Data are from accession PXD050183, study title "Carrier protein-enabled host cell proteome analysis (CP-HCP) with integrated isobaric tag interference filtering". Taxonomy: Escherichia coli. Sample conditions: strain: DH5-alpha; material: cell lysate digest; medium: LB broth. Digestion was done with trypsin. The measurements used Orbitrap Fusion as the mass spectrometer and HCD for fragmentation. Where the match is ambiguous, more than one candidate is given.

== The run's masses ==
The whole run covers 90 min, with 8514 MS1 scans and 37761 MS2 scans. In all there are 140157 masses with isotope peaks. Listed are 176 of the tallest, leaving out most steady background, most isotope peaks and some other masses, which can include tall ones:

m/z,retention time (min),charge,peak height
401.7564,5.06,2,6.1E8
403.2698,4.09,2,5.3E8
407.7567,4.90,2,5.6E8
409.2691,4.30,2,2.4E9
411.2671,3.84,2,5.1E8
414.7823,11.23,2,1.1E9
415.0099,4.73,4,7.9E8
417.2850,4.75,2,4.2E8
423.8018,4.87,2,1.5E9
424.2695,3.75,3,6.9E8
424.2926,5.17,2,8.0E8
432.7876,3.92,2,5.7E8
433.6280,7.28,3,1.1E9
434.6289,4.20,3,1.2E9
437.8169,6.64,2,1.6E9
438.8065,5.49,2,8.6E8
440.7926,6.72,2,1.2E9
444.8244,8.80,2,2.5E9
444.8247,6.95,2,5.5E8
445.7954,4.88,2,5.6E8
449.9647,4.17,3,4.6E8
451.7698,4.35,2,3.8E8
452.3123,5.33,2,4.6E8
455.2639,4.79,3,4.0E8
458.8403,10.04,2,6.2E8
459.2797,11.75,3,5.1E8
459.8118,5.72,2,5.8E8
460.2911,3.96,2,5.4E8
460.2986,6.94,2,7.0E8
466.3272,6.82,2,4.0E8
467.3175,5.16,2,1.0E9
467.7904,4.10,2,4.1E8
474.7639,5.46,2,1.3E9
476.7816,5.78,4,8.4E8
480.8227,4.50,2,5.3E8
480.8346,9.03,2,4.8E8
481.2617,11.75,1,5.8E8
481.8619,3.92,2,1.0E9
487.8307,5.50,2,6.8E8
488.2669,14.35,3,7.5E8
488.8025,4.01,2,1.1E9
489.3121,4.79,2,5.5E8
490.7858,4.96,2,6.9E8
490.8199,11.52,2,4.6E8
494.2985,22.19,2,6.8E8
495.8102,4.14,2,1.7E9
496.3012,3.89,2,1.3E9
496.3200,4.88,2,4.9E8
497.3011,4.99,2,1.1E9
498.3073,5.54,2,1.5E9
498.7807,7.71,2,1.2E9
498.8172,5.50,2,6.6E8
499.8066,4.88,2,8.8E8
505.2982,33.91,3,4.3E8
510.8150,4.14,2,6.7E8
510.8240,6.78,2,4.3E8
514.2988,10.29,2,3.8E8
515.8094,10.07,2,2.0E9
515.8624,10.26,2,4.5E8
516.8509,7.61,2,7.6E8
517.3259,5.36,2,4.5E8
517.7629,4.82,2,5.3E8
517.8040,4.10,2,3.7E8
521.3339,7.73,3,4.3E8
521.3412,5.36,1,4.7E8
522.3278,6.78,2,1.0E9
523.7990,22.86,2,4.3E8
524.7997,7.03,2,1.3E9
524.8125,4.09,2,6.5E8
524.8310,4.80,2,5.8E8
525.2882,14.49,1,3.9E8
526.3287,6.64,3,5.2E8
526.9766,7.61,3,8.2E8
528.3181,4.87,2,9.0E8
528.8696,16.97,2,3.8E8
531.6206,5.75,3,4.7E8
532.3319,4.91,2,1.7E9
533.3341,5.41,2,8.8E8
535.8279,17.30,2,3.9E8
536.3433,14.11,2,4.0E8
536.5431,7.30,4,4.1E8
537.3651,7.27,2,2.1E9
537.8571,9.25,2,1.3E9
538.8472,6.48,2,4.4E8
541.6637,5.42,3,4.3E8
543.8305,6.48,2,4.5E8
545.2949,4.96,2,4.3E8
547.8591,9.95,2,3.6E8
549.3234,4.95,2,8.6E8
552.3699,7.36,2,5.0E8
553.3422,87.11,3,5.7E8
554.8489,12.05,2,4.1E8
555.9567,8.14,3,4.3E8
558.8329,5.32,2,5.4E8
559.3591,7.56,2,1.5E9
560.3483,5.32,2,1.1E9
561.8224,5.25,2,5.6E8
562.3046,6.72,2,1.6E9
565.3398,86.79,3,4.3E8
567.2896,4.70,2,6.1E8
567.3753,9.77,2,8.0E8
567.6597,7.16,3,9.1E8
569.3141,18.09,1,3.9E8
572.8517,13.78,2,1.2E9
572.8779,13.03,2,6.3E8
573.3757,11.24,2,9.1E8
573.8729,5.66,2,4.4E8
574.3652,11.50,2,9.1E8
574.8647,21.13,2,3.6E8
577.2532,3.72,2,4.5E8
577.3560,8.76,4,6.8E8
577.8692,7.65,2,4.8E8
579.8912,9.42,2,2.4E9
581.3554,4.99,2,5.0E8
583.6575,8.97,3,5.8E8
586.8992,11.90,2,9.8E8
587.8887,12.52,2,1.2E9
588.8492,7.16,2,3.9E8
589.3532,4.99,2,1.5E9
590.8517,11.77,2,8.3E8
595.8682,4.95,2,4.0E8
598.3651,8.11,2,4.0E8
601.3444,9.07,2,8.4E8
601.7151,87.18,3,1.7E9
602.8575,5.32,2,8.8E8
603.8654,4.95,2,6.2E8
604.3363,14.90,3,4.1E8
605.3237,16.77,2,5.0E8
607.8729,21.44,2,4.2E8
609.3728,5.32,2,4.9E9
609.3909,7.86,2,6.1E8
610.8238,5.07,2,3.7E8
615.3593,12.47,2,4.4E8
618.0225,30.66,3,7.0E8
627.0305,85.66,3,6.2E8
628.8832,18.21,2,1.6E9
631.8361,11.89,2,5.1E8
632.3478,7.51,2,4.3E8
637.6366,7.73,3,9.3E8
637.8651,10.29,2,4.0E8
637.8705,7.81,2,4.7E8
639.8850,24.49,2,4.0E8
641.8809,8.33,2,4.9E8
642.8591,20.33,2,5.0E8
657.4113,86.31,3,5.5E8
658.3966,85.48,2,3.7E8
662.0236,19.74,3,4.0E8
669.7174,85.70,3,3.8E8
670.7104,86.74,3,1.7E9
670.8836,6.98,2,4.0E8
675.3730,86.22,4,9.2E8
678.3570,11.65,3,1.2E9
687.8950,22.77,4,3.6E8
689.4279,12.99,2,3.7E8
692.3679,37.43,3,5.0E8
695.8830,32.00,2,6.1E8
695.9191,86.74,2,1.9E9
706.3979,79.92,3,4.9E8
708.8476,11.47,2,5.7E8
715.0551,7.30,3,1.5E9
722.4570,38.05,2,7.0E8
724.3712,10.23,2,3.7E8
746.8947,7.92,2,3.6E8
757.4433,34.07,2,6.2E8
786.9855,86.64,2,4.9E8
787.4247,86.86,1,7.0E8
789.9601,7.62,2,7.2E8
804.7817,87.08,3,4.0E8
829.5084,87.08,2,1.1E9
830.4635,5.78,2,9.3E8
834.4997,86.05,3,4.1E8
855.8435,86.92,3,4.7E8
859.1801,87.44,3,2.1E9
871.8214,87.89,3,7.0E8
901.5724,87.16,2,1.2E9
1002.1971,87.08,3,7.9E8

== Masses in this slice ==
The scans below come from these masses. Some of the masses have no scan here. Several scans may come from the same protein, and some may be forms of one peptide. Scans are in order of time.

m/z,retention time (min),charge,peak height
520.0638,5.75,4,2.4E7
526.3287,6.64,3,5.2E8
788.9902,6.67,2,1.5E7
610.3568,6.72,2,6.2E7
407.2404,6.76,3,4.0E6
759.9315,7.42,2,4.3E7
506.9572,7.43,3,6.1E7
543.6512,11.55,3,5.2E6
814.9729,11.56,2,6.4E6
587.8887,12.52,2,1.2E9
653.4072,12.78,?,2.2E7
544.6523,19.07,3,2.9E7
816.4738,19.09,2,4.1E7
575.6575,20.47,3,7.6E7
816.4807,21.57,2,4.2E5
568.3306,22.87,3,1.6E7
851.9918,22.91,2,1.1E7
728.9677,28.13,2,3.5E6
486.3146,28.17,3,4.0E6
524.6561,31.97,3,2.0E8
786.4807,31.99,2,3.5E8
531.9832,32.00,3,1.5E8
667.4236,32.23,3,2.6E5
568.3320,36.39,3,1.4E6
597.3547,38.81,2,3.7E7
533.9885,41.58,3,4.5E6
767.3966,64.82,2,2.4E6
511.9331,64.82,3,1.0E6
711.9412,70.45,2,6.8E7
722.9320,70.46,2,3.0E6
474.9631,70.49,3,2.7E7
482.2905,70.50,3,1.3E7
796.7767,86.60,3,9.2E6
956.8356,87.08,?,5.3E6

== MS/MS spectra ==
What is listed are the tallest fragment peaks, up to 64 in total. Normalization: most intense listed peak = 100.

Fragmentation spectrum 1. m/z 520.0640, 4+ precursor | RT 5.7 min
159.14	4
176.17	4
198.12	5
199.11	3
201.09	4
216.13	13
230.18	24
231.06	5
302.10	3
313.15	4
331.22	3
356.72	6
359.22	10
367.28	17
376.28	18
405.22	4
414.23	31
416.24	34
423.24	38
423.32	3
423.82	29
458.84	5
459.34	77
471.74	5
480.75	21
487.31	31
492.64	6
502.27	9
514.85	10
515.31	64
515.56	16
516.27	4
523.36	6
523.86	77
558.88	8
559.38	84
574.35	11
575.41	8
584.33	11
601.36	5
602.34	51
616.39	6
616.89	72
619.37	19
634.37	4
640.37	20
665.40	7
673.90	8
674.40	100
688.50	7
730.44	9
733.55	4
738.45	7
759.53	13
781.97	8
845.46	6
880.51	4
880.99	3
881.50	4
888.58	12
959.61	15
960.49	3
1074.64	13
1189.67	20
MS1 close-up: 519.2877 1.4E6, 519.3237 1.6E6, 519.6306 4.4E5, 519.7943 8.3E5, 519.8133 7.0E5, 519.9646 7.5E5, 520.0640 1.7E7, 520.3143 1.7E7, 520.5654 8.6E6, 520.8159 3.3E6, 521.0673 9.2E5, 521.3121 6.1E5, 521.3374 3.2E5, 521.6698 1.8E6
Matched peaks: 376.28 (y1+) | 733.55 (y2+) | 367.28 (y2++) | 423.82 (y3++) | 459.34 (y4++) | 523.86 (y5++) | 559.38 (y6++) | 616.89 (y7++) | 674.40 (y8++) | 730.44 (b5+) | 845.46 (b6+) | 423.24 (b6++) | 960.49 (b7+) | 480.75 (b7++) | 516.27 (b8++) | 514.85 (y5-H2O++) | 665.40 (y8-H2O++) | 356.72 (b5-H2O++) | 414.23 (b6-H2O++) | 471.74 (b7-H2O++) | 515.56 (p-H2O++++) | 201.09 (int(AE))
Likeliest peptide: EGVSK[+229.1629]DDAEALK[+229.1629]K[+229.1629], probability 0.99
Source protein: Large ribosomal subunit protein bL12 (rplL, P0A7K4)

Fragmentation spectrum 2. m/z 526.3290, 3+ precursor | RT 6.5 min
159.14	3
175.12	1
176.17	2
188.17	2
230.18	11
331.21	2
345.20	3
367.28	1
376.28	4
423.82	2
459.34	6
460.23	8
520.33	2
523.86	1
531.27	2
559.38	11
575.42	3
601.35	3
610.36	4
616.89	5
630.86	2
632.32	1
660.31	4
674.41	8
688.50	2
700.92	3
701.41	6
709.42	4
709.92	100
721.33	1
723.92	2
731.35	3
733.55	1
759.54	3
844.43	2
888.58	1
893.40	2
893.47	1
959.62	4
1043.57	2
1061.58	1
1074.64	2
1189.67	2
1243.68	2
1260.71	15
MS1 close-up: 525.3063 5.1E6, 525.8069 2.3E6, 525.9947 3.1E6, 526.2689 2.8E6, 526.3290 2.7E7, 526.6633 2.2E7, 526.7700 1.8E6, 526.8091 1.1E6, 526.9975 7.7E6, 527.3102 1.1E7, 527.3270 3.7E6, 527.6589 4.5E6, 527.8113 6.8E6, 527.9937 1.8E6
Relative to scan 1, the neutral mass is about 500.26 Da lighter. Shared peaks include that scan's y1+, y2+, y2++, y3++, y4++, y5++, y6++ and y7++. Moved by the same mass: that scan's b6+ to 345.20 (b1+ here), b7+ to 460.23 (b2+ here).
Matched peaks: 376.28 (y1+) | 733.55 (y2+) | 367.28 (y2++) | 423.82 (y3++) | 459.34 (y4++) | 523.86 (y5++) | 559.38 (y6++) | 616.89 (y7++) | 345.20 (b1+) | 460.23 (b2+) | 531.27 (b3+) | 660.31 (b4+) | 731.35 (b5+) | 844.43 (b6+) | 601.35 (b7++) | 632.32 (a4+) | 520.33 (p-H2O+++)
Likeliest peptide: [+229.1629]-DDAEALK[+229.1629]K[+229.1629], probability 0.99
Source protein: Large ribosomal subunit protein bL12 (rplL, P0A7K4)

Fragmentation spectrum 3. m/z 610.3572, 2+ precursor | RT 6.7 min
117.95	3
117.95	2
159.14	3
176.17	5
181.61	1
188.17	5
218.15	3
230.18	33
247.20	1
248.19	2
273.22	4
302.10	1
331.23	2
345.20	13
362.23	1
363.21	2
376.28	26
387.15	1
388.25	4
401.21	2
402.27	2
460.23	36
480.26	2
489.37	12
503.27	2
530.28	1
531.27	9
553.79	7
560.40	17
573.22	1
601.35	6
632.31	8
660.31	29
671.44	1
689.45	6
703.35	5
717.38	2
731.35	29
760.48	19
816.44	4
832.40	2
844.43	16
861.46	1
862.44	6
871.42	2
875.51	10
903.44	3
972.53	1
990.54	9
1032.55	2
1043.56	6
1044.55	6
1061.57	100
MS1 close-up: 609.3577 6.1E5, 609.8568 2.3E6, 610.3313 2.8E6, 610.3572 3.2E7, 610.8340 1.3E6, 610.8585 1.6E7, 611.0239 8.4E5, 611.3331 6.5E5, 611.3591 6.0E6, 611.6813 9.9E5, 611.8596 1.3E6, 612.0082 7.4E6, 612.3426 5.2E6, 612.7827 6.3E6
Relative to scan 2, this peptide measures about 357.27 Da lighter. The peaks in common include that scan's b1+, b2+, b3+, b4+, b5+, b6+ and y1+.
Matched peaks: 376.28 (y1+) | 489.37 (y2+) | 560.40 (y3+) | 689.45 (y4+) | 760.48 (y5+) | 875.51 (y6+) | 345.20 (b1+) | 460.23 (b2+) | 531.27 (b3+) | 660.31 (b4+) | 731.35 (b5+) | 844.43 (b6+) | 671.44 (y4-H2O+) | 503.27 (a3+) | 632.31 (a4+) | 703.35 (a5+) | 816.44 (a6+) | 601.35 (p-H2O++)
Likeliest peptide: [+229.1629]-DDAEALK[+229.1629], probability 0.99
Source protein: Large ribosomal subunit protein bL12 (rplL, P0A7K4)

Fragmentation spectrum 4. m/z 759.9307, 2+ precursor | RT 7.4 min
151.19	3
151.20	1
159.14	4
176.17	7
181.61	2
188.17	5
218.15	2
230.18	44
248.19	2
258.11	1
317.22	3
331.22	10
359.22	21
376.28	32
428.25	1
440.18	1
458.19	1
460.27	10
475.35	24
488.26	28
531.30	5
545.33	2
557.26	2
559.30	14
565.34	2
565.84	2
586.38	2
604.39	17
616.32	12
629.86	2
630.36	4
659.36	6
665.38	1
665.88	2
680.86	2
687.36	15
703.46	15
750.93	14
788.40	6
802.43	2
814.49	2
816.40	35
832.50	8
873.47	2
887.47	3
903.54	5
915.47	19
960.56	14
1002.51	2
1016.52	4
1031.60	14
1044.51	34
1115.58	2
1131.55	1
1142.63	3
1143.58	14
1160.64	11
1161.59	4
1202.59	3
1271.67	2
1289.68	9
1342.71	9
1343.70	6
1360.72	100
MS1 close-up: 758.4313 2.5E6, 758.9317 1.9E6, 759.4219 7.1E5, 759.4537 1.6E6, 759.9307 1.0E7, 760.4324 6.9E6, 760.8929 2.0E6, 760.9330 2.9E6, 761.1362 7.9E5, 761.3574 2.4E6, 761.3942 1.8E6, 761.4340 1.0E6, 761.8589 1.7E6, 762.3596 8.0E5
Matched peaks: 376.28 (y1+) | 475.35 (y2+) | 604.39 (y3+) | 703.46 (y4+) | 832.50 (y5+) | 903.54 (y6+) | 960.56 (y7+) | 1031.60 (y8+) | 1160.64 (y9+) | 359.22 (b1+) | 488.26 (b2+) | 559.30 (b3+) | 616.32 (b4+) | 687.36 (b5+) | 816.40 (b6+) | 915.47 (b7+) | 1044.51 (b8+) | 1143.58 (b9+) | 586.38 (y3-H2O+) | 814.49 (y5-H2O+) | 1142.63 (y9-H2O+) | 331.22 (a1+) | 460.27 (a2+) | 531.30 (a3+) | 659.36 (a5+) | 788.40 (a6+) | 887.47 (a7+) | 1016.52 (a8+) | 1115.58 (a9+) | 750.93 (p-H2O++) | 258.11 (int(EAG))
Likeliest peptide: [+229.1629]-EEAGAEVEVK[+229.1629], probability 0.99
Source protein: Large ribosomal subunit protein bL12 (rplL, P0A7K4)

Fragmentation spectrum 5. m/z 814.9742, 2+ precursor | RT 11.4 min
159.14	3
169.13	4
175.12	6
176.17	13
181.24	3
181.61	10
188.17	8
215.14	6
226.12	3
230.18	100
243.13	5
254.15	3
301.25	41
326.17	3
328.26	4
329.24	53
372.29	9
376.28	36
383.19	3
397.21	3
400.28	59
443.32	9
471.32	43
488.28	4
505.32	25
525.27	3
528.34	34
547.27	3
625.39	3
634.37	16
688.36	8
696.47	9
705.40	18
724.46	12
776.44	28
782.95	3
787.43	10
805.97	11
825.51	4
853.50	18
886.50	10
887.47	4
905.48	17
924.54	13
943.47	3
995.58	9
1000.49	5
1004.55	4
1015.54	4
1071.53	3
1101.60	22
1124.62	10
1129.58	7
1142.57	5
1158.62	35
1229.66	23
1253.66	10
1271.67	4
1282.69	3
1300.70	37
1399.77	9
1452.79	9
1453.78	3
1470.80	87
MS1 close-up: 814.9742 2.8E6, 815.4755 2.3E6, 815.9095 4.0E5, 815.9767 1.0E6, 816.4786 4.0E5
Matched peaks: 376.28 (y1+) | 505.32 (y2+) | 634.37 (y3+) | 705.40 (y4+) | 776.44 (y5+) | 905.48 (y6+) | 1004.55 (y7+) | 1101.60 (y8+) | 1158.62 (y9+) | 1229.66 (y10+) | 1300.70 (y11+) | 329.24 (b1+) | 400.28 (b2+) | 471.32 (b3+) | 528.34 (b4+) | 625.39 (b5+) | 724.46 (b6+) | 853.50 (b7+) | 924.54 (b8+) | 995.58 (b9+) | 1124.62 (b10+) | 1253.66 (b11+) | 887.47 (y6-H2O+) | 1282.69 (y11-H2O+) | 301.25 (a1+) | 372.29 (a2+) | 443.32 (a3+) | 696.47 (a6+) | 825.51 (a7+) | 805.97 (p-H2O++) | 226.12 (int(AGP)) | 254.15 (int(GPV)) | 326.17 (int(PVE)) | 397.21 (int(PVEA))
Likeliest peptide: [+229.1629]-VAAGPVEAAEEK[+229.1629], probability 0.99
Source protein: Large ribosomal subunit protein bL12 (rplL, P0A7K4)

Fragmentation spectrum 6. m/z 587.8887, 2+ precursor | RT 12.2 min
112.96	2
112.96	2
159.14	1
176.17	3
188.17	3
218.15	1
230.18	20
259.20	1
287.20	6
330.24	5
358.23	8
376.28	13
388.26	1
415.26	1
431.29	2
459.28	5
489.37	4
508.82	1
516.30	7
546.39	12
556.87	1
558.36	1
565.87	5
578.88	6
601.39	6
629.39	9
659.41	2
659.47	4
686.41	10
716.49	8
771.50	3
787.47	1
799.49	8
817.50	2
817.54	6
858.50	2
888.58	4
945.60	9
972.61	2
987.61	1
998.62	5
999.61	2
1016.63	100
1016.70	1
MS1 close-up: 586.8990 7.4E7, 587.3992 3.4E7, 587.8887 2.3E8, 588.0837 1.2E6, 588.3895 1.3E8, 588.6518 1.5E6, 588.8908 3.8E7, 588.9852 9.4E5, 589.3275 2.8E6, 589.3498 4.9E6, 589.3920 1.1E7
Matched peaks: 376.28 (y1+) | 489.37 (y2+) | 546.39 (y3+) | 659.47 (y4+) | 330.24 (y4++) | 716.49 (y5+) | 817.54 (y6+) | 888.58 (y7+) | 287.20 (b1+) | 358.23 (b2+) | 459.28 (b3+) | 516.30 (b4+) | 629.39 (b5+) | 686.41 (b6+) | 799.49 (b7+) | 259.20 (a1+) | 431.29 (a3+) | 601.39 (a5+) | 771.50 (a7+) | 578.88 (p-H2O++)
Likeliest peptide: [+229.1629]-GATGLGLK[+229.1629], probability 0.99
Source protein: Large ribosomal subunit protein bL12 (rplL, P0A7K4)

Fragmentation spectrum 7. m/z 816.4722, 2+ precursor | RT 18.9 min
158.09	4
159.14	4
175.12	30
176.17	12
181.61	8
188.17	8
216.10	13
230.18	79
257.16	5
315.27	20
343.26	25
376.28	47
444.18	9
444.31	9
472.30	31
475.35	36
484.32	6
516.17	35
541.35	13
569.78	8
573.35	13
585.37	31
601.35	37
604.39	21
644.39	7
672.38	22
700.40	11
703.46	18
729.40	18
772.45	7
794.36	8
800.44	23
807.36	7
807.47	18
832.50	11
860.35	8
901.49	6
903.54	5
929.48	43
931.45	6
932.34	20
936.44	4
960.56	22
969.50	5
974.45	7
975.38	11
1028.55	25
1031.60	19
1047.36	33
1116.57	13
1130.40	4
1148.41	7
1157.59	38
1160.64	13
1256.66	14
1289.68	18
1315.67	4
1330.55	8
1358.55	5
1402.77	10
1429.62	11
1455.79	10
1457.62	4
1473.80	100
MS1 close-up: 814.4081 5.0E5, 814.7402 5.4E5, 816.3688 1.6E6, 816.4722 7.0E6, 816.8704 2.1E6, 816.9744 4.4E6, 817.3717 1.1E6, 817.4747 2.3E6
Compared with scan 4, this peptide measures about 113.08 Da heavier. The peaks in common include scan 4's y2+, y3+, y4+, y5+, y6+, y7+, y8+ and y9+. Moved by the same mass: scan 4's b1+ to 472.30 (b2+ here), b2+ to 601.35 (b3+ here), b3+ to 672.38 (b4+ here), b4+ to 729.40 (b5+ here), b5+ to 800.44 (b6+ here).
Matched peaks: 376.28 (y1+) | 475.35 (y2+) | 604.39 (y3+) | 703.46 (y4+) | 832.50 (y5+) | 903.54 (y6+) | 960.56 (y7+) | 1031.60 (y8+) | 1160.64 (y9+) | 1289.68 (y10+) | 343.26 (b1+) | 472.30 (b2+) | 601.35 (b3+) | 672.38 (b4+) | 729.40 (b5+) | 800.44 (b6+) | 929.48 (b7+) | 1028.55 (b8+) | 1157.59 (b9+) | 1256.66 (b10+) | 315.27 (a1+) | 444.31 (a2+) | 573.35 (a3+) | 644.39 (a4+) | 772.45 (a6+) | 901.49 (a7+) | 807.47 (p-H2O++)
Likeliest peptide: [+229.1629]-LEEAGAEVEVK[+229.1629], probability 0.99
Source protein: Large ribosomal subunit protein bL12 (rplL, P0A7K4)

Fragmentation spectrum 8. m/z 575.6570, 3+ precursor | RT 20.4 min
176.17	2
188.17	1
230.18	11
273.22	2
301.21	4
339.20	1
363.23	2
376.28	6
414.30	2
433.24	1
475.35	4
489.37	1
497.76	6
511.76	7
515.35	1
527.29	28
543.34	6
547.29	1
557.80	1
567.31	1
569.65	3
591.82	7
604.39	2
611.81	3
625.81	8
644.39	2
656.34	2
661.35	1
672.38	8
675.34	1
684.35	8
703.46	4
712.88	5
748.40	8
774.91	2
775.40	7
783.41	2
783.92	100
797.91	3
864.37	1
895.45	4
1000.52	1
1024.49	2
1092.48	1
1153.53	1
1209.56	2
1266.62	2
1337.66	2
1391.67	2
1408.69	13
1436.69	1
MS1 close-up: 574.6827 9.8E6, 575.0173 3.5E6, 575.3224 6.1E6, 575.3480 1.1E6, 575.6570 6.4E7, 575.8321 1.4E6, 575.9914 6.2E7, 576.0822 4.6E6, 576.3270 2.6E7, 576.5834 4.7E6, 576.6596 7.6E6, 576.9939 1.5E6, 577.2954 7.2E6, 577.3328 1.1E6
Relative to scan 7, this peptide measures about 93.02 Da heavier. Shared peaks include that scan's y1+, y2+, y3+ and y4+.
Matched peaks: 376.28 (y1+) | 475.35 (y2+) | 604.39 (y3+) | 703.46 (y4+) | 527.29 (y8++) | 591.82 (y9++) | 656.34 (y10++) | 712.88 (y11++) | 301.21 (b1+) | 414.30 (b2+) | 543.34 (b3+) | 672.38 (b4+) | 273.22 (a1+) | 515.35 (a3+) | 644.39 (a4+) | 569.65 (p-H2O+++)
Likeliest peptide: [+229.1629]-ALEEAGAEVEVK[+229.1629] + a sodium ion in place of a proton (+21.982 Da) (site open), probability 0.90
Source protein: Large ribosomal subunit protein bL12 (rplL, P0A7K4)

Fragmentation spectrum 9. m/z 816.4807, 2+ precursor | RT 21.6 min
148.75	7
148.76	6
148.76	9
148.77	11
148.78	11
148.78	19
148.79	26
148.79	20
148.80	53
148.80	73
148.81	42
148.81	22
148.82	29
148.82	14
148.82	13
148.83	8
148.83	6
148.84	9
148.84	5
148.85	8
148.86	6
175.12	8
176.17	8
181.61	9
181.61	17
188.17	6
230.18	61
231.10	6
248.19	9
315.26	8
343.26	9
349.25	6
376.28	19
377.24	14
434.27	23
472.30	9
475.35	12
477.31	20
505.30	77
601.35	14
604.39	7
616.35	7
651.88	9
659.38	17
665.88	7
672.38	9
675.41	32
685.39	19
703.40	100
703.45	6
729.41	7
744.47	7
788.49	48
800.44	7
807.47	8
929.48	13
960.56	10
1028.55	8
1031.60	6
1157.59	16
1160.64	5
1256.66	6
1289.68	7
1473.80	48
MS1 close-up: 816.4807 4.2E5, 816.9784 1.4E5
Same precursor as scan 7, but 3 min later. Shared peaks include scan 7's y1+, y2+, y3+, y4+, y7+, y8+, y9+ and y10+.
Matched peaks: 376.28 (y1+) | 475.35 (y2+) | 604.39 (y3+) | 703.45 (y4+) | 960.56 (y7+) | 1031.60 (y8+) | 1160.64 (y9+) | 1289.68 (y10+) | 343.26 (b1+) | 472.30 (b2+) | 601.35 (b3+) | 672.38 (b4+) | 729.41 (b5+) | 800.44 (b6+) | 929.48 (b7+) | 1028.55 (b8+) | 1157.59 (b9+) | 1256.66 (b10+) | 315.26 (a1+) | 807.47 (p-H2O++)
Likeliest peptide: [+229.1629]-LEEAGAEVEVK[+229.1629], probability 0.90
Source protein: Large ribosomal subunit protein bL12 (rplL, P0A7K4)

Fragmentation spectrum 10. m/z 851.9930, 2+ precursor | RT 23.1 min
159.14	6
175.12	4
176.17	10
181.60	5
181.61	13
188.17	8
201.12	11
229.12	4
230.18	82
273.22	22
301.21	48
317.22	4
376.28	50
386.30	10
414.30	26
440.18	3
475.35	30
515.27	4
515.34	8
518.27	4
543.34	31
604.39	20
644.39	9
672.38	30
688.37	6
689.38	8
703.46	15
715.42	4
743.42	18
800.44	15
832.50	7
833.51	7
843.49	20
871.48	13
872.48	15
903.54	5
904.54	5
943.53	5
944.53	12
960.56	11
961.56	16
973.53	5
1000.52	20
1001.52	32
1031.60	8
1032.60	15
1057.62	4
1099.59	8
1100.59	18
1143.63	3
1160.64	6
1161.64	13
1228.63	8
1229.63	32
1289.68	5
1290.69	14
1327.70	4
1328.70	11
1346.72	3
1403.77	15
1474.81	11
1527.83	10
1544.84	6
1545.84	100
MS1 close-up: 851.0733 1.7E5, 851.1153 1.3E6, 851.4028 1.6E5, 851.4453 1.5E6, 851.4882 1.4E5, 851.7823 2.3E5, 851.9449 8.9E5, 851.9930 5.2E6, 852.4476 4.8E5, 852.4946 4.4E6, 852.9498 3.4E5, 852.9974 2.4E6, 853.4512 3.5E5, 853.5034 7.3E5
Compared with scan 8, the neutral mass is about 21.98 Da lighter. The peaks in common include that scan's b1+, b2+, b3+, b4+, y1+, y2+, y3+ and y4+.
Matched peaks: 376.28 (y1+) | 475.35 (y2+) | 604.39 (y3+) | 703.46 (y4+) | 832.50 (y5+) | 903.54 (y6+) | 960.56 (y7+) | 1031.60 (y8+) | 1160.64 (y9+) | 1289.68 (y10+) | 301.21 (b1+) | 414.30 (b2+) | 543.34 (b3+) | 672.38 (b4+) | 743.42 (b5+) | 800.44 (b6+) | 871.48 (b7+) | 1000.52 (b8+) | 1099.59 (b9+) | 1228.63 (b10+) | 1327.70 (b11+) | 943.53 (y7-NH3+) | 1143.63 (y9-NH3+) | 273.22 (a1+) | 386.30 (a2+) | 515.34 (a3+) | 644.39 (a4+) | 715.42 (a5+) | 843.49 (p-NH3++) | 201.12 (int(EV-CO)) | 229.12 (int(EV)) | 833.51 (y5+ 13C) | 904.54 (y6+ 13C)
Likeliest peptide: [+229.1629]-ALEEAGAEVEVK[+229.1629], probability 0.99
Source protein: Large ribosomal subunit protein bL12 (rplL, P0A7K4)

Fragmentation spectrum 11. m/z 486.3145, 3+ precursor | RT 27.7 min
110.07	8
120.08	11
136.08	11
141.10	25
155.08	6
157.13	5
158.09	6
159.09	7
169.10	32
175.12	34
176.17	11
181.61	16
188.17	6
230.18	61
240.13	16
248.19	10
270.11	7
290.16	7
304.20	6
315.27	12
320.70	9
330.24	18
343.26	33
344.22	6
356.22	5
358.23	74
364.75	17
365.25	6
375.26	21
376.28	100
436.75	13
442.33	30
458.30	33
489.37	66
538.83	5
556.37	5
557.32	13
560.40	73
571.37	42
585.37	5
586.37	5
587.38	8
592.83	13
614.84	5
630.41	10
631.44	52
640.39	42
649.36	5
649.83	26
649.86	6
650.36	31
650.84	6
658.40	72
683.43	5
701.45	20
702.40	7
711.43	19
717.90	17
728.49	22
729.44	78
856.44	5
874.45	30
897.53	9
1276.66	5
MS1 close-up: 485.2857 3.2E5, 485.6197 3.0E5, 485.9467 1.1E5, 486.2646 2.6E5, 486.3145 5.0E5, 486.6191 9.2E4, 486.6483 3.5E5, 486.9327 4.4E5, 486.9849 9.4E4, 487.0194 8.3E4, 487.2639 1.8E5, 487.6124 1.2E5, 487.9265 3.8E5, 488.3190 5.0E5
Matched peaks: 376.28 (y1+) | 489.37 (y2+) | 560.40 (y3+) | 631.44 (y4+) | 728.49 (y5+) | 364.75 (y5++) | 343.26 (b1+) | 442.33 (b2+) | 571.37 (b3+) | 658.40 (b4+) | 729.44 (b5+) | 897.53 (b7+) | 640.39 (b4-H2O+) | 711.43 (b5-H2O+) | 315.27 (a1+) | 630.41 (a4+) | 701.45 (a5+) | 141.10 (int(AP-CO)) | 169.10 (int(AP))
Likeliest peptide: [+229.1629]-LVESAPAALK[+229.1629], probability 0.99
Source protein: Large ribosomal subunit protein bL12 (rplL, P0A7K4)

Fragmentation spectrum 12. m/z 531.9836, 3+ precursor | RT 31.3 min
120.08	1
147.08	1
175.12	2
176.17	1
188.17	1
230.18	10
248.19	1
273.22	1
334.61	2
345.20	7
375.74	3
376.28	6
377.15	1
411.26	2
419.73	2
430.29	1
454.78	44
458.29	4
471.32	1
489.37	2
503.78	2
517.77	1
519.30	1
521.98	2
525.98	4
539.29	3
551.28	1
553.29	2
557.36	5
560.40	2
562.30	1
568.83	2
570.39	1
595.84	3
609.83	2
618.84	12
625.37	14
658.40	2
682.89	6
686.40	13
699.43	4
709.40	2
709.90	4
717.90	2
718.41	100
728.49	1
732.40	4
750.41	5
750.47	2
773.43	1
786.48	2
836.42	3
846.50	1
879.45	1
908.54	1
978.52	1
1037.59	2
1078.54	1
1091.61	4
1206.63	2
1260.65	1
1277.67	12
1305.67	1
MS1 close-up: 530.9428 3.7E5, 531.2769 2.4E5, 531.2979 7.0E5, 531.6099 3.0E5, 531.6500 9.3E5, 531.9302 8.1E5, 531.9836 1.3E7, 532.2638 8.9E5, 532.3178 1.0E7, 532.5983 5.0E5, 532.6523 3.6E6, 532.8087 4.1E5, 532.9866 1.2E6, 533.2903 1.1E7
Matched peaks: no ion series assigned
Likeliest peptide: unassigned

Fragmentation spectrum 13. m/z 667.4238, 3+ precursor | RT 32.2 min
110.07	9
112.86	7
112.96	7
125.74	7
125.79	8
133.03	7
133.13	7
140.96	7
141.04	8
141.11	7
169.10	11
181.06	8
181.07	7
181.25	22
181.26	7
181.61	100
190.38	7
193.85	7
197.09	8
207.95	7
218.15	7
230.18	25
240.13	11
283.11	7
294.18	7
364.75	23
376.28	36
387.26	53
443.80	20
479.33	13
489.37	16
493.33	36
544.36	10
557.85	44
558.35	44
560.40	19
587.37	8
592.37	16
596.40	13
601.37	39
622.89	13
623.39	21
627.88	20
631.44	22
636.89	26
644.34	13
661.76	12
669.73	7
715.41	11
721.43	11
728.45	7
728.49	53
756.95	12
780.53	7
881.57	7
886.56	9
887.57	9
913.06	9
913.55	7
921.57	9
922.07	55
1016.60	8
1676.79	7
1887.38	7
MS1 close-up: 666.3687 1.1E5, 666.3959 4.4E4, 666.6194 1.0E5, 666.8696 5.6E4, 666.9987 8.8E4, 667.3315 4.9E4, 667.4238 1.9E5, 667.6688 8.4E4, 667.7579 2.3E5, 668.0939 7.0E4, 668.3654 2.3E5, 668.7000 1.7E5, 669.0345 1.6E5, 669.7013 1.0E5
Against scan 11, this peptide measures about 543.33 Da heavier. Recurring here: that scan's y1+, y2+, y3+, y4+, y5+ and y5++.
Matched peaks: 376.28 (y1+) | 489.37 (y2+) | 560.40 (y3+) | 631.44 (y4+) | 728.49 (y5+) | 364.75 (y5++) | 886.56 (y7+) | 387.26 (b3++) | 443.80 (b4++) | 493.33 (b5++) | 557.85 (b6++) | 601.37 (b7++) | 636.89 (b8++) | 592.37 (b7-H2O++) | 627.88 (b8-H2O++) | 661.76 (p-NH3+++) | 240.13 (int(APA)) | 558.35 (b6++ 13C) | 887.57 (y7+ 13C)
Likeliest peptide: [+229.1629]-AK[+229.1629]DLVESAPAALK[+229.1629], probability 0.99
Source protein: Large ribosomal subunit protein bL12 (rplL, P0A7K4)

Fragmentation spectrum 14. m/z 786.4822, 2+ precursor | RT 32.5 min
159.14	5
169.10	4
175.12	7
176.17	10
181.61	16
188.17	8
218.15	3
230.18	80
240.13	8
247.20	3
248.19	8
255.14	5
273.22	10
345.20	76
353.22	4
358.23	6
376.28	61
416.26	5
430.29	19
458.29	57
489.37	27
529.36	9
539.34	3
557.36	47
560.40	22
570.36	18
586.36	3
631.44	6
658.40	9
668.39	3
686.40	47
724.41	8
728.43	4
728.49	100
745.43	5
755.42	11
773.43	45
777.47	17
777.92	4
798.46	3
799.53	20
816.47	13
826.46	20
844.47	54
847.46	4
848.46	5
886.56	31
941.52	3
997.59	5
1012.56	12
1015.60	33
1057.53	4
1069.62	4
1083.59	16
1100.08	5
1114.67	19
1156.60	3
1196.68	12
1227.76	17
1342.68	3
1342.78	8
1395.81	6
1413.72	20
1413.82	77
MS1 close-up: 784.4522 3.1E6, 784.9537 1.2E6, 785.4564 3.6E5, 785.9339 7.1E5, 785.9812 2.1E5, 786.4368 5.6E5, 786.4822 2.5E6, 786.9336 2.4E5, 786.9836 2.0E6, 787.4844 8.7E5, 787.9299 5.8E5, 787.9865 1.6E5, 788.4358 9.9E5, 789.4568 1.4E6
Relative to scan 11, the neutral mass is about 115.03 Da heavier. Shared peaks include scan 11's y1+, y2+, y3+, y4+ and y5+. Shifted by that mass: scan 11's b1+ to 458.29 (b2+ here), b2+ to 557.36 (b3+ here), b3+ to 686.40 (b4+ here), b4+ to 773.43 (b5+ here), b5+ to 844.47 (b6+ here).
Matched peaks: 376.28 (y1+) | 489.37 (y2+) | 560.40 (y3+) | 631.44 (y4+) | 728.49 (y5+) | 799.53 (y6+) | 886.56 (y7+) | 1015.60 (y8+) | 1114.67 (y9+) | 1227.76 (y10+) | 345.20 (b1+) | 458.29 (b2+) | 557.36 (b3+) | 686.40 (b4+) | 773.43 (b5+) | 844.47 (b6+) | 941.52 (b7+) | 1012.56 (b8+) | 1083.59 (b9+) | 1196.68 (b10+) | 997.59 (y8-H2O+) | 539.34 (b3-H2O+) | 668.39 (b4-H2O+) | 755.42 (b5-H2O+) | 826.46 (b6-H2O+) | 430.29 (a2+) | 529.36 (a3+) | 658.40 (a4+) | 745.43 (a5+) | 816.47 (a6+) | 777.47 (p-H2O++) | 169.10 (int(AP)) | 240.13 (int(APA)) | 353.22 (int(PAAL))
Likeliest peptide: [+229.1629]-DLVESAPAALK[+229.1629], probability 0.99
Source protein: Large ribosomal subunit protein bL12 (rplL, P0A7K4)

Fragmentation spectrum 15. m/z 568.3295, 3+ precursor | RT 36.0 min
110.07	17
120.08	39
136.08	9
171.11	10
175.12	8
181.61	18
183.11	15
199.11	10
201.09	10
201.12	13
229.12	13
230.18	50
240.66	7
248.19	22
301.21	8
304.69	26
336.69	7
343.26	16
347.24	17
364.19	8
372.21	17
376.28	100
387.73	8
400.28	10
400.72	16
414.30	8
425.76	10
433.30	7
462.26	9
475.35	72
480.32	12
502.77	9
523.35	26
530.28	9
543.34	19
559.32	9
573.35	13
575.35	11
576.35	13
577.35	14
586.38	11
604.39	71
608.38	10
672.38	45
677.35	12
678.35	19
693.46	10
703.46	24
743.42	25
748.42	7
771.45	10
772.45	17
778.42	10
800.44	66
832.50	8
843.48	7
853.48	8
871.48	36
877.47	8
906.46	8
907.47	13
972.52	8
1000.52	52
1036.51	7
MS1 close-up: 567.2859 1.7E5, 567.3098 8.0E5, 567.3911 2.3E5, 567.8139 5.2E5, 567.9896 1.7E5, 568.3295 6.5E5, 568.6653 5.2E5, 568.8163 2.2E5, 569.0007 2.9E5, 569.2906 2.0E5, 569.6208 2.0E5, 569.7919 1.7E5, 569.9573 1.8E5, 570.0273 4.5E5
Same neutral mass as scan 10, in a different charge state, but 13 min later. Shared peaks include that scan's b6+, b7+, b8+, y1+, y2+, y3+, y4+ and y5+.
Matched peaks: 376.28 (y1+) | 475.35 (y2+) | 604.39 (y3+) | 703.46 (y4+) | 832.50 (y5+) | 301.21 (b1+) | 414.30 (b2+) | 543.34 (b3+) | 672.38 (b4+) | 743.42 (b5+) | 800.44 (b6+) | 871.48 (b7+) | 1000.52 (b8+) | 586.38 (y3-H2O+) | 843.48 (a7+) | 972.52 (a8+) | 201.09 (int(EA)) | 201.12 (int(EV-CO)) | 229.12 (int(EV))
Likeliest peptide: [+229.1629]-ALEEAGAEVEVK[+229.1629], probability 0.99
Source protein: Large ribosomal subunit protein bL12 (rplL, P0A7K4)

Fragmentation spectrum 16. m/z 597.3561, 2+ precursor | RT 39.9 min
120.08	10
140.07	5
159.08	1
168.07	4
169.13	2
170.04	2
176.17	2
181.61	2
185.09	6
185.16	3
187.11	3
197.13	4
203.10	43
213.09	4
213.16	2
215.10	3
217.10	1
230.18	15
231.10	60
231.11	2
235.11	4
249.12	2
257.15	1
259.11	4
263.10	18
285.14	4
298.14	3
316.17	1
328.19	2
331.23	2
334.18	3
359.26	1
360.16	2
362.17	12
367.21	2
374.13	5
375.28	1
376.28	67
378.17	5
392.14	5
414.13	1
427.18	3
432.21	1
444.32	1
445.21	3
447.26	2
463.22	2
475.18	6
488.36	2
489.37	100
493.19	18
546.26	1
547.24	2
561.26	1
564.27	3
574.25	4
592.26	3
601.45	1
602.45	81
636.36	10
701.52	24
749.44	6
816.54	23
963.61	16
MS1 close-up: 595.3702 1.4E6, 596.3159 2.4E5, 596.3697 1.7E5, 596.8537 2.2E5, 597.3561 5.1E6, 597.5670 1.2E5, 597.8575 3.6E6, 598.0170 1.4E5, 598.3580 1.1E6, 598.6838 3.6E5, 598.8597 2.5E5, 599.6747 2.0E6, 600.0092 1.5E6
Matched peaks: 376.28 (y1+) | 489.37 (y2+) | 602.45 (y3+) | 701.52 (y4+) | 816.54 (y5+) | 963.61 (y6+) | 231.10 (b2+) | 378.17 (b3+) | 493.19 (b4+) | 592.26 (b5+) | 359.26 (y1-NH3+) | 213.09 (b2-H2O+) | 360.16 (b3-H2O+) | 475.18 (b4-H2O+) | 574.25 (b5-H2O+) | 203.10 (a2+) | 564.27 (a5+) | 185.16 (int(VI-CO)) | 187.11 (int(DV-CO)) | 213.16 (int(VI)) | 215.10 (int(DV)) | 235.11 (int(FD-CO)) | 263.10 (int(FD)) | 328.19 (int(DVI)) | 362.17 (int(FDV)) | 374.13 (int(EFD-H2O)) | 392.14 (int(EFD)) | 120.08 (immonium F)
Likeliest peptide: TEFDVILK[+229.1629], probability 0.99
Source protein: Large ribosomal subunit protein bL12 (rplL, P0A7K4)

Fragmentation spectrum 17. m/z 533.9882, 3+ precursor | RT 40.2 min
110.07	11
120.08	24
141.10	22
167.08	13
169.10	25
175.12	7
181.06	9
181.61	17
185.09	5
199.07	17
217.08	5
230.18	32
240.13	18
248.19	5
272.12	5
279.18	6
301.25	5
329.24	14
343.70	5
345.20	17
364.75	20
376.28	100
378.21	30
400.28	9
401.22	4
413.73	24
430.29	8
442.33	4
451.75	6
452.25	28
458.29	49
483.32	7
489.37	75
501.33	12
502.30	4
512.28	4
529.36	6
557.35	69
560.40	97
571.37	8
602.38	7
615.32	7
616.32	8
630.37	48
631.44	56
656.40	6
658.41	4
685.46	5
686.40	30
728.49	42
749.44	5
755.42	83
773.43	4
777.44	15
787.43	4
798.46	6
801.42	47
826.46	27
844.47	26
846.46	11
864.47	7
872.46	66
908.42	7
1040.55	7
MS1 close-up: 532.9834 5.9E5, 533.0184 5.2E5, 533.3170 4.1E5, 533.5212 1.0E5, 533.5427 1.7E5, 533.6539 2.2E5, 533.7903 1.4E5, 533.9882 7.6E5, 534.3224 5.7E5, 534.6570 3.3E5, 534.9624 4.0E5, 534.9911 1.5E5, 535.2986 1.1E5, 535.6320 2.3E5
Against scan 14, this peptide measures about 27.99 Da heavier. Shared peaks include that scan's b2+, b3+, b4+, y1+, y2+, y3+, y4+ and y5+. Shifted by that mass: that scan's b5+ to 801.42, b6+ to 872.46, b8+ to 1040.55.
Matched peaks: 376.28 (y1+) | 489.37 (y2+) | 560.40 (y3+) | 631.44 (y4+) | 728.49 (y5+) | 364.75 (y5++) | 345.20 (b1+) | 458.29 (b2+) | 557.35 (b3+) | 686.40 (b4+) | 801.42 (b5+) | 872.46 (b6+) | 1040.55 (b8+) | 430.29 (a2+) | 529.36 (a3+) | 658.41 (a4+) | 773.43 (a5+) | 844.47 (a6+) | 141.10 (int(AP-CO)) | 169.10 (int(AP))
Likeliest peptide: [+229.1629]-DLVES[+27.9949]APAALK[+229.1629], probability 0.90
Source protein: Large ribosomal subunit protein bL12 (rplL, P0A7K4)

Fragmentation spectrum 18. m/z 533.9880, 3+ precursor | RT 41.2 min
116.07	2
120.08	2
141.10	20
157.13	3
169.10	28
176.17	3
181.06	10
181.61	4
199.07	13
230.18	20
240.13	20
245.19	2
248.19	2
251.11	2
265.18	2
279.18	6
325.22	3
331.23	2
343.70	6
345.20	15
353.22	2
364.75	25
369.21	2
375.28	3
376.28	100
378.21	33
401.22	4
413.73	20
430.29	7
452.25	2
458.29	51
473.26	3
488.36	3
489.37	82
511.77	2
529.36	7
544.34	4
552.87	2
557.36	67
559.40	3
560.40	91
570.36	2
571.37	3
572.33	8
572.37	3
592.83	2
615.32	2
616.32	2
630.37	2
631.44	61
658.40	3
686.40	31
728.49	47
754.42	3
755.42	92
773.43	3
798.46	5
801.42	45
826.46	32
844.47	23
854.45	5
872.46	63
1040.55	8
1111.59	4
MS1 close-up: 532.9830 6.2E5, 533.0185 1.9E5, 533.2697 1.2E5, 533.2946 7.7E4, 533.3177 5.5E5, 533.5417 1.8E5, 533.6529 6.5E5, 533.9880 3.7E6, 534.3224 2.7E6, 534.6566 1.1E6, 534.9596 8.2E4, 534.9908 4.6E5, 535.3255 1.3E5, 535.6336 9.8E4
The same precursor as scan 17. Recurring here: scan 17's b6+, b8+, y1+, y2+, y3+, y4+, y5+ and y5++.
Matched peaks: 376.28 (y1+) | 489.37 (y2+) | 245.19 (y2++) | 560.40 (y3+) | 631.44 (y4+) | 728.49 (y5+) | 364.75 (y5++) | 345.20 (b1+) | 458.29 (b2+) | 557.36 (b3+) | 686.40 (b4+) | 801.42 (b5+) | 872.46 (b6+) | 1040.55 (b8+) | 1111.59 (b9+) | 854.45 (b6-H2O+) | 430.29 (a2+) | 529.36 (a3+) | 658.40 (a4+) | 773.43 (a5+) | 844.47 (a6+) | 141.10 (int(AP-CO)) | 169.10 (int(AP)) | 240.13 (int(APA))
Likeliest peptide: [+229.1629]-DLVES[+27.9949]APAALK[+229.1629], probability 0.90
Source protein: Large ribosomal subunit protein bL12 (rplL, P0A7K4)

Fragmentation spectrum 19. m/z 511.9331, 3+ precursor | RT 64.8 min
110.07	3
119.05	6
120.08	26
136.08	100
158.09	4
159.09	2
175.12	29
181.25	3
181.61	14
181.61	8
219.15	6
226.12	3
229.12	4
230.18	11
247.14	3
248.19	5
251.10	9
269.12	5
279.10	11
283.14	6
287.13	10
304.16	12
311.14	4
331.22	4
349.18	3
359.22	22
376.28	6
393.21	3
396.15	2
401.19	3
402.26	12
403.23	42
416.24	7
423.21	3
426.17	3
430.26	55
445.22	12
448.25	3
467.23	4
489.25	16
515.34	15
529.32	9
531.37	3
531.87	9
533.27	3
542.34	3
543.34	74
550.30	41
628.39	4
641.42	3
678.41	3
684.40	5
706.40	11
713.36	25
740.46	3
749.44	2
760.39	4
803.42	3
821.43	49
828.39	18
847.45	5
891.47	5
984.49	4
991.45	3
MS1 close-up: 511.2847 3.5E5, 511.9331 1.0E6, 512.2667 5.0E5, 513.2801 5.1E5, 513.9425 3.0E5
Matched peaks: 175.12 (y1+) | 304.16 (y2+) | 403.23 (y3+) | 550.30 (y4+) | 713.36 (y5+) | 828.39 (y6+) | 991.45 (y7+) | 706.40 (b4+) | 821.43 (b5+) | 984.49 (b6+) | 158.09 (y1-NH3+) | 287.13 (y2-NH3+) | 533.27 (y4-NH3+) | 803.42 (b5-H2O+) | 678.41 (a4+) | 219.15 (int(FV-CO)) | 229.12 (int(VE)) | 247.14 (int(FV)) | 251.10 (int(YD-CO)) | 279.10 (int(YD)) | 283.14 (int(YF-CO)) | 311.14 (int(YF)) | 426.17 (int(DYF)) | 120.08 (immonium F) | 136.08 (immonium Y)
Likeliest peptide: [+229.1629]-EALYDYFVER, probability 0.99
Source protein: D-aminoacyl-tRNA deacylase (dtd, P0A6M6)

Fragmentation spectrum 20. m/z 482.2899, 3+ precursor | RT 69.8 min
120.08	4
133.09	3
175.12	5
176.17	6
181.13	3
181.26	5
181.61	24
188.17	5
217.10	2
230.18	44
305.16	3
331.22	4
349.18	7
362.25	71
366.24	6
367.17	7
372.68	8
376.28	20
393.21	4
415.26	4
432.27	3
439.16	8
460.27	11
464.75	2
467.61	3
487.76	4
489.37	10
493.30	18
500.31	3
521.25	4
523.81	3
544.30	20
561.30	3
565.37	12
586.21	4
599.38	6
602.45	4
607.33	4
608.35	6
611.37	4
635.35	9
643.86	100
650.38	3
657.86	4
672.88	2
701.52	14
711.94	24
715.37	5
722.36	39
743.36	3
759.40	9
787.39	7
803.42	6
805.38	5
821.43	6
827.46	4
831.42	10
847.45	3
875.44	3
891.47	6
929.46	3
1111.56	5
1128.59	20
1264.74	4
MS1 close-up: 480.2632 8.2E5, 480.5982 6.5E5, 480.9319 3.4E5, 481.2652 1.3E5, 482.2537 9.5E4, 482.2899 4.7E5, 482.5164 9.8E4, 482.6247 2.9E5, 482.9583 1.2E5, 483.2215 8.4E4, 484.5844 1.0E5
Matched peaks: 376.28 (y1+) | 489.37 (y2+) | 602.45 (y3+) | 701.52 (y4+) | 493.30 (y6++) | 331.22 (b1+) | 460.27 (b2+) | 607.33 (b3+) | 432.27 (a2+) | 120.08 (immonium F)
Likeliest peptide: [+229.1629]-TEFDVILK[+229.1629] with a sodium ion in place of a proton (+21.982 Da) (unlocalised), probability 0.40
Source protein: Large ribosomal subunit protein bL12 (rplL, P0A7K4), if the peptide is right

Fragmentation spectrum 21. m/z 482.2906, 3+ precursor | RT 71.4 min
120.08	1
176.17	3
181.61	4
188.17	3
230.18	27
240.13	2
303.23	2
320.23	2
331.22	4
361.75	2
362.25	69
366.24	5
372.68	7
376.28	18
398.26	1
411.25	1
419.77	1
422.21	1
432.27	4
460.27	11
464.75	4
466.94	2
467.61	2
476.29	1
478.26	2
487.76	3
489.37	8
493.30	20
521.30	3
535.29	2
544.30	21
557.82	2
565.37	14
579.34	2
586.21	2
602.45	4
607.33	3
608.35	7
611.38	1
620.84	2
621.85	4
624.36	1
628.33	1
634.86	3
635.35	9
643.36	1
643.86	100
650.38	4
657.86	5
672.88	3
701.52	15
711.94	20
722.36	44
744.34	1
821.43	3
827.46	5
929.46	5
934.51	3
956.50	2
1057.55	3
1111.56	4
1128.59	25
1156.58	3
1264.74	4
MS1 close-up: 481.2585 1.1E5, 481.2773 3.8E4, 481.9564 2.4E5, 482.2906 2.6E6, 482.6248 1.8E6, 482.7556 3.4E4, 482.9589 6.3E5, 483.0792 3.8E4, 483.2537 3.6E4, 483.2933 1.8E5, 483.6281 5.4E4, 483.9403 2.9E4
Compared with scan 16, this peptide measures about 251.15 Da heavier. The peaks in common include that scan's y1+, y2+, y3+ and y4+. Moved by the same mass: that scan's b4+ to 744.34.
Matched peaks: 376.28 (y1+) | 489.37 (y2+) | 602.45 (y3+) | 701.52 (y4+) | 419.77 (y5++) | 493.30 (y6++) | 557.82 (y7++) | 331.22 (b1+) | 460.27 (b2+) | 607.33 (b3+) | 744.34 (b4+) | 956.50 (b6+) | 411.25 (y5-NH3++) | 303.23 (a1+) | 432.27 (a2+) | 579.34 (a3+) | 476.29 (p-H2O+++) | 120.08 (immonium F)
Likeliest peptide: [+229.1629]-TEFDVILK[+229.1629] with a sodium ion in place of a proton (+21.982 Da); the site is not settled, probability 0.90
Source protein: Large ribosomal subunit protein bL12 (rplL, P0A7K4)

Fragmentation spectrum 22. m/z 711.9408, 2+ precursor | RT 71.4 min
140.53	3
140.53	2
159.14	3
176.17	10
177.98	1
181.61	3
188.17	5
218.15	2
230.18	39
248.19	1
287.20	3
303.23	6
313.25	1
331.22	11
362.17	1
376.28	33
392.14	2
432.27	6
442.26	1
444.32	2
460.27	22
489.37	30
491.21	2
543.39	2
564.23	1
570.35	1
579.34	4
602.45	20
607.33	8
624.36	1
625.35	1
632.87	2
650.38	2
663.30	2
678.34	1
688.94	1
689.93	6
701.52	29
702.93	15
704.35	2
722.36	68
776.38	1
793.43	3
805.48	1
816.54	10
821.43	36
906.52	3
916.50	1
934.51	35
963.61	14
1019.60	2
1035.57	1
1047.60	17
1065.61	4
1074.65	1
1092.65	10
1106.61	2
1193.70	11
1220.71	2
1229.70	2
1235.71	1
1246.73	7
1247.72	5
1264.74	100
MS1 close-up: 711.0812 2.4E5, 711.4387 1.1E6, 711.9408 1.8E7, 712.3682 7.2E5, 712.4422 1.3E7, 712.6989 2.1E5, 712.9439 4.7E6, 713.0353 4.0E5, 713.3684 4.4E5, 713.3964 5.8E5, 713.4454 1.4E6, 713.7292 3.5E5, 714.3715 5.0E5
Compared with scan 16, the neutral mass is about 229.17 Da heavier. Shared peaks include that scan's y1+, y2+, y3+, y4+, y5+ and y6+. Shifted by that mass: that scan's b2+ to 460.27, b3+ to 607.33, b4+ to 722.36, b5+ to 821.43.
Matched peaks: 376.28 (y1+) | 489.37 (y2+) | 602.45 (y3+) | 701.52 (y4+) | 816.54 (y5+) | 963.61 (y6+) | 1092.65 (y7+) | 331.22 (b1+) | 460.27 (b2+) | 607.33 (b3+) | 722.36 (b4+) | 821.43 (b5+) | 934.51 (b6+) | 1047.60 (b7+) | 1074.65 (y7-H2O+) | 442.26 (b2-H2O+) | 704.35 (b4-H2O+) | 916.50 (b6-H2O+) | 303.23 (a1+) | 432.27 (a2+) | 579.34 (a3+) | 793.43 (a5+) | 906.52 (a6+) | 1019.60 (a7+) | 702.93 (p-H2O++) | 362.17 (int(FDV))
Likeliest peptide: [+229.1629]-TEFDVILK[+229.1629], probability 0.99
Source protein: Large ribosomal subunit protein bL12 (rplL, P0A7K4)

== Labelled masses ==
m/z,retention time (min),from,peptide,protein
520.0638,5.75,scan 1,EGVSK[+229.1629]DDAEALK[+229.1629]K[+229.1629],rplL
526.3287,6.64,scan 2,[+229.1629]-DDAEALK[+229.1629]K[+229.1629],rplL
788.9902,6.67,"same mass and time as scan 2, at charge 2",[+229.1629]-DDAEALK[+229.1629]K[+229.1629],rplL
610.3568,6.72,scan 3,[+229.1629]-DDAEALK[+229.1629],rplL
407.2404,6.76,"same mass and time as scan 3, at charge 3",[+229.1629]-DDAEALK[+229.1629],rplL
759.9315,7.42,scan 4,[+229.1629]-EEAGAEVEVK[+229.1629],rplL
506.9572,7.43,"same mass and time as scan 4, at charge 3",[+229.1629]-EEAGAEVEVK[+229.1629],rplL
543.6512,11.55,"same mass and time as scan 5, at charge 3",[+229.1629]-VAAGPVEAAEEK[+229.1629],rplL
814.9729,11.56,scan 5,[+229.1629]-VAAGPVEAAEEK[+229.1629],rplL
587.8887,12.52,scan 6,[+229.1629]-GATGLGLK[+229.1629],rplL
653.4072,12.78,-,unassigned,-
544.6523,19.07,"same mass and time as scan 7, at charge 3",[+229.1629]-LEEAGAEVEVK[+229.1629],rplL
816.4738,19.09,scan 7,[+229.1629]-LEEAGAEVEVK[+229.1629],rplL
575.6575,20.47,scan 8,"[+229.1629]-ALEEAGAEVEVK[+229.1629], carrying a sodium ion in place of a proton (+21.982 Da) at an undetermined site",rplL
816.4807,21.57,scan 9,[+229.1629]-LEEAGAEVEVK[+229.1629],rplL
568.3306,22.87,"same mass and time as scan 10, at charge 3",[+229.1629]-ALEEAGAEVEVK[+229.1629],rplL
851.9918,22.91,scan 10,[+229.1629]-ALEEAGAEVEVK[+229.1629],rplL
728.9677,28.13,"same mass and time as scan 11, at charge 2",[+229.1629]-LVESAPAALK[+229.1629],rplL
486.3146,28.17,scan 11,[+229.1629]-LVESAPAALK[+229.1629],rplL
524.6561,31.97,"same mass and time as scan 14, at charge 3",[+229.1629]-DLVESAPAALK[+229.1629],rplL
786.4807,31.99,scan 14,[+229.1629]-DLVESAPAALK[+229.1629],rplL
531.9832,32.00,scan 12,unassigned,-
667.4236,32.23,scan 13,[+229.1629]-AK[+229.1629]DLVESAPAALK[+229.1629],rplL
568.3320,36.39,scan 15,[+229.1629]-ALEEAGAEVEVK[+229.1629],rplL
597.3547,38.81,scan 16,TEFDVILK[+229.1629],rplL
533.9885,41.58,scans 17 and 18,[+229.1629]-DLVES[+27.9949]APAALK[+229.1629],rplL
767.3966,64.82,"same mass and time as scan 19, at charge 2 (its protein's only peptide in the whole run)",[+229.1629]-EALYDYFVER,dtd (rests on one peptide)
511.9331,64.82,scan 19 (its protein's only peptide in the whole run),[+229.1629]-EALYDYFVER,dtd (rests on one peptide)
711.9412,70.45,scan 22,[+229.1629]-TEFDVILK[+229.1629],rplL
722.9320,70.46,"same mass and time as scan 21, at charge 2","[+229.1629]-TEFDVILK[+229.1629] and a sodium ion in place of a proton (+21.982 Da), position not fixed by the fragments",rplL
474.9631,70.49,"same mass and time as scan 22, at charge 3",[+229.1629]-TEFDVILK[+229.1629],rplL
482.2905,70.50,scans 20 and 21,[+229.1629]-TEFDVILK[+229.1629] with a sodium ion in place of a proton (+21.982 Da) (unlocalised),rplL
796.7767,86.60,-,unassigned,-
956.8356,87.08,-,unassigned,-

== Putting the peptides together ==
- Scans 1, 2, 3, 4, 5, 6, 7, 8, 9, 10, 11, 13, 14, 15, 16, 17, 18, 21 and 22: 12 peptides of Large ribosomal subunit protein bL12 (rplL, P0A7K4). These scans cover residues 41-60, 75-82 and 84-121 of its 121 residues. Scan 20 may belong here too.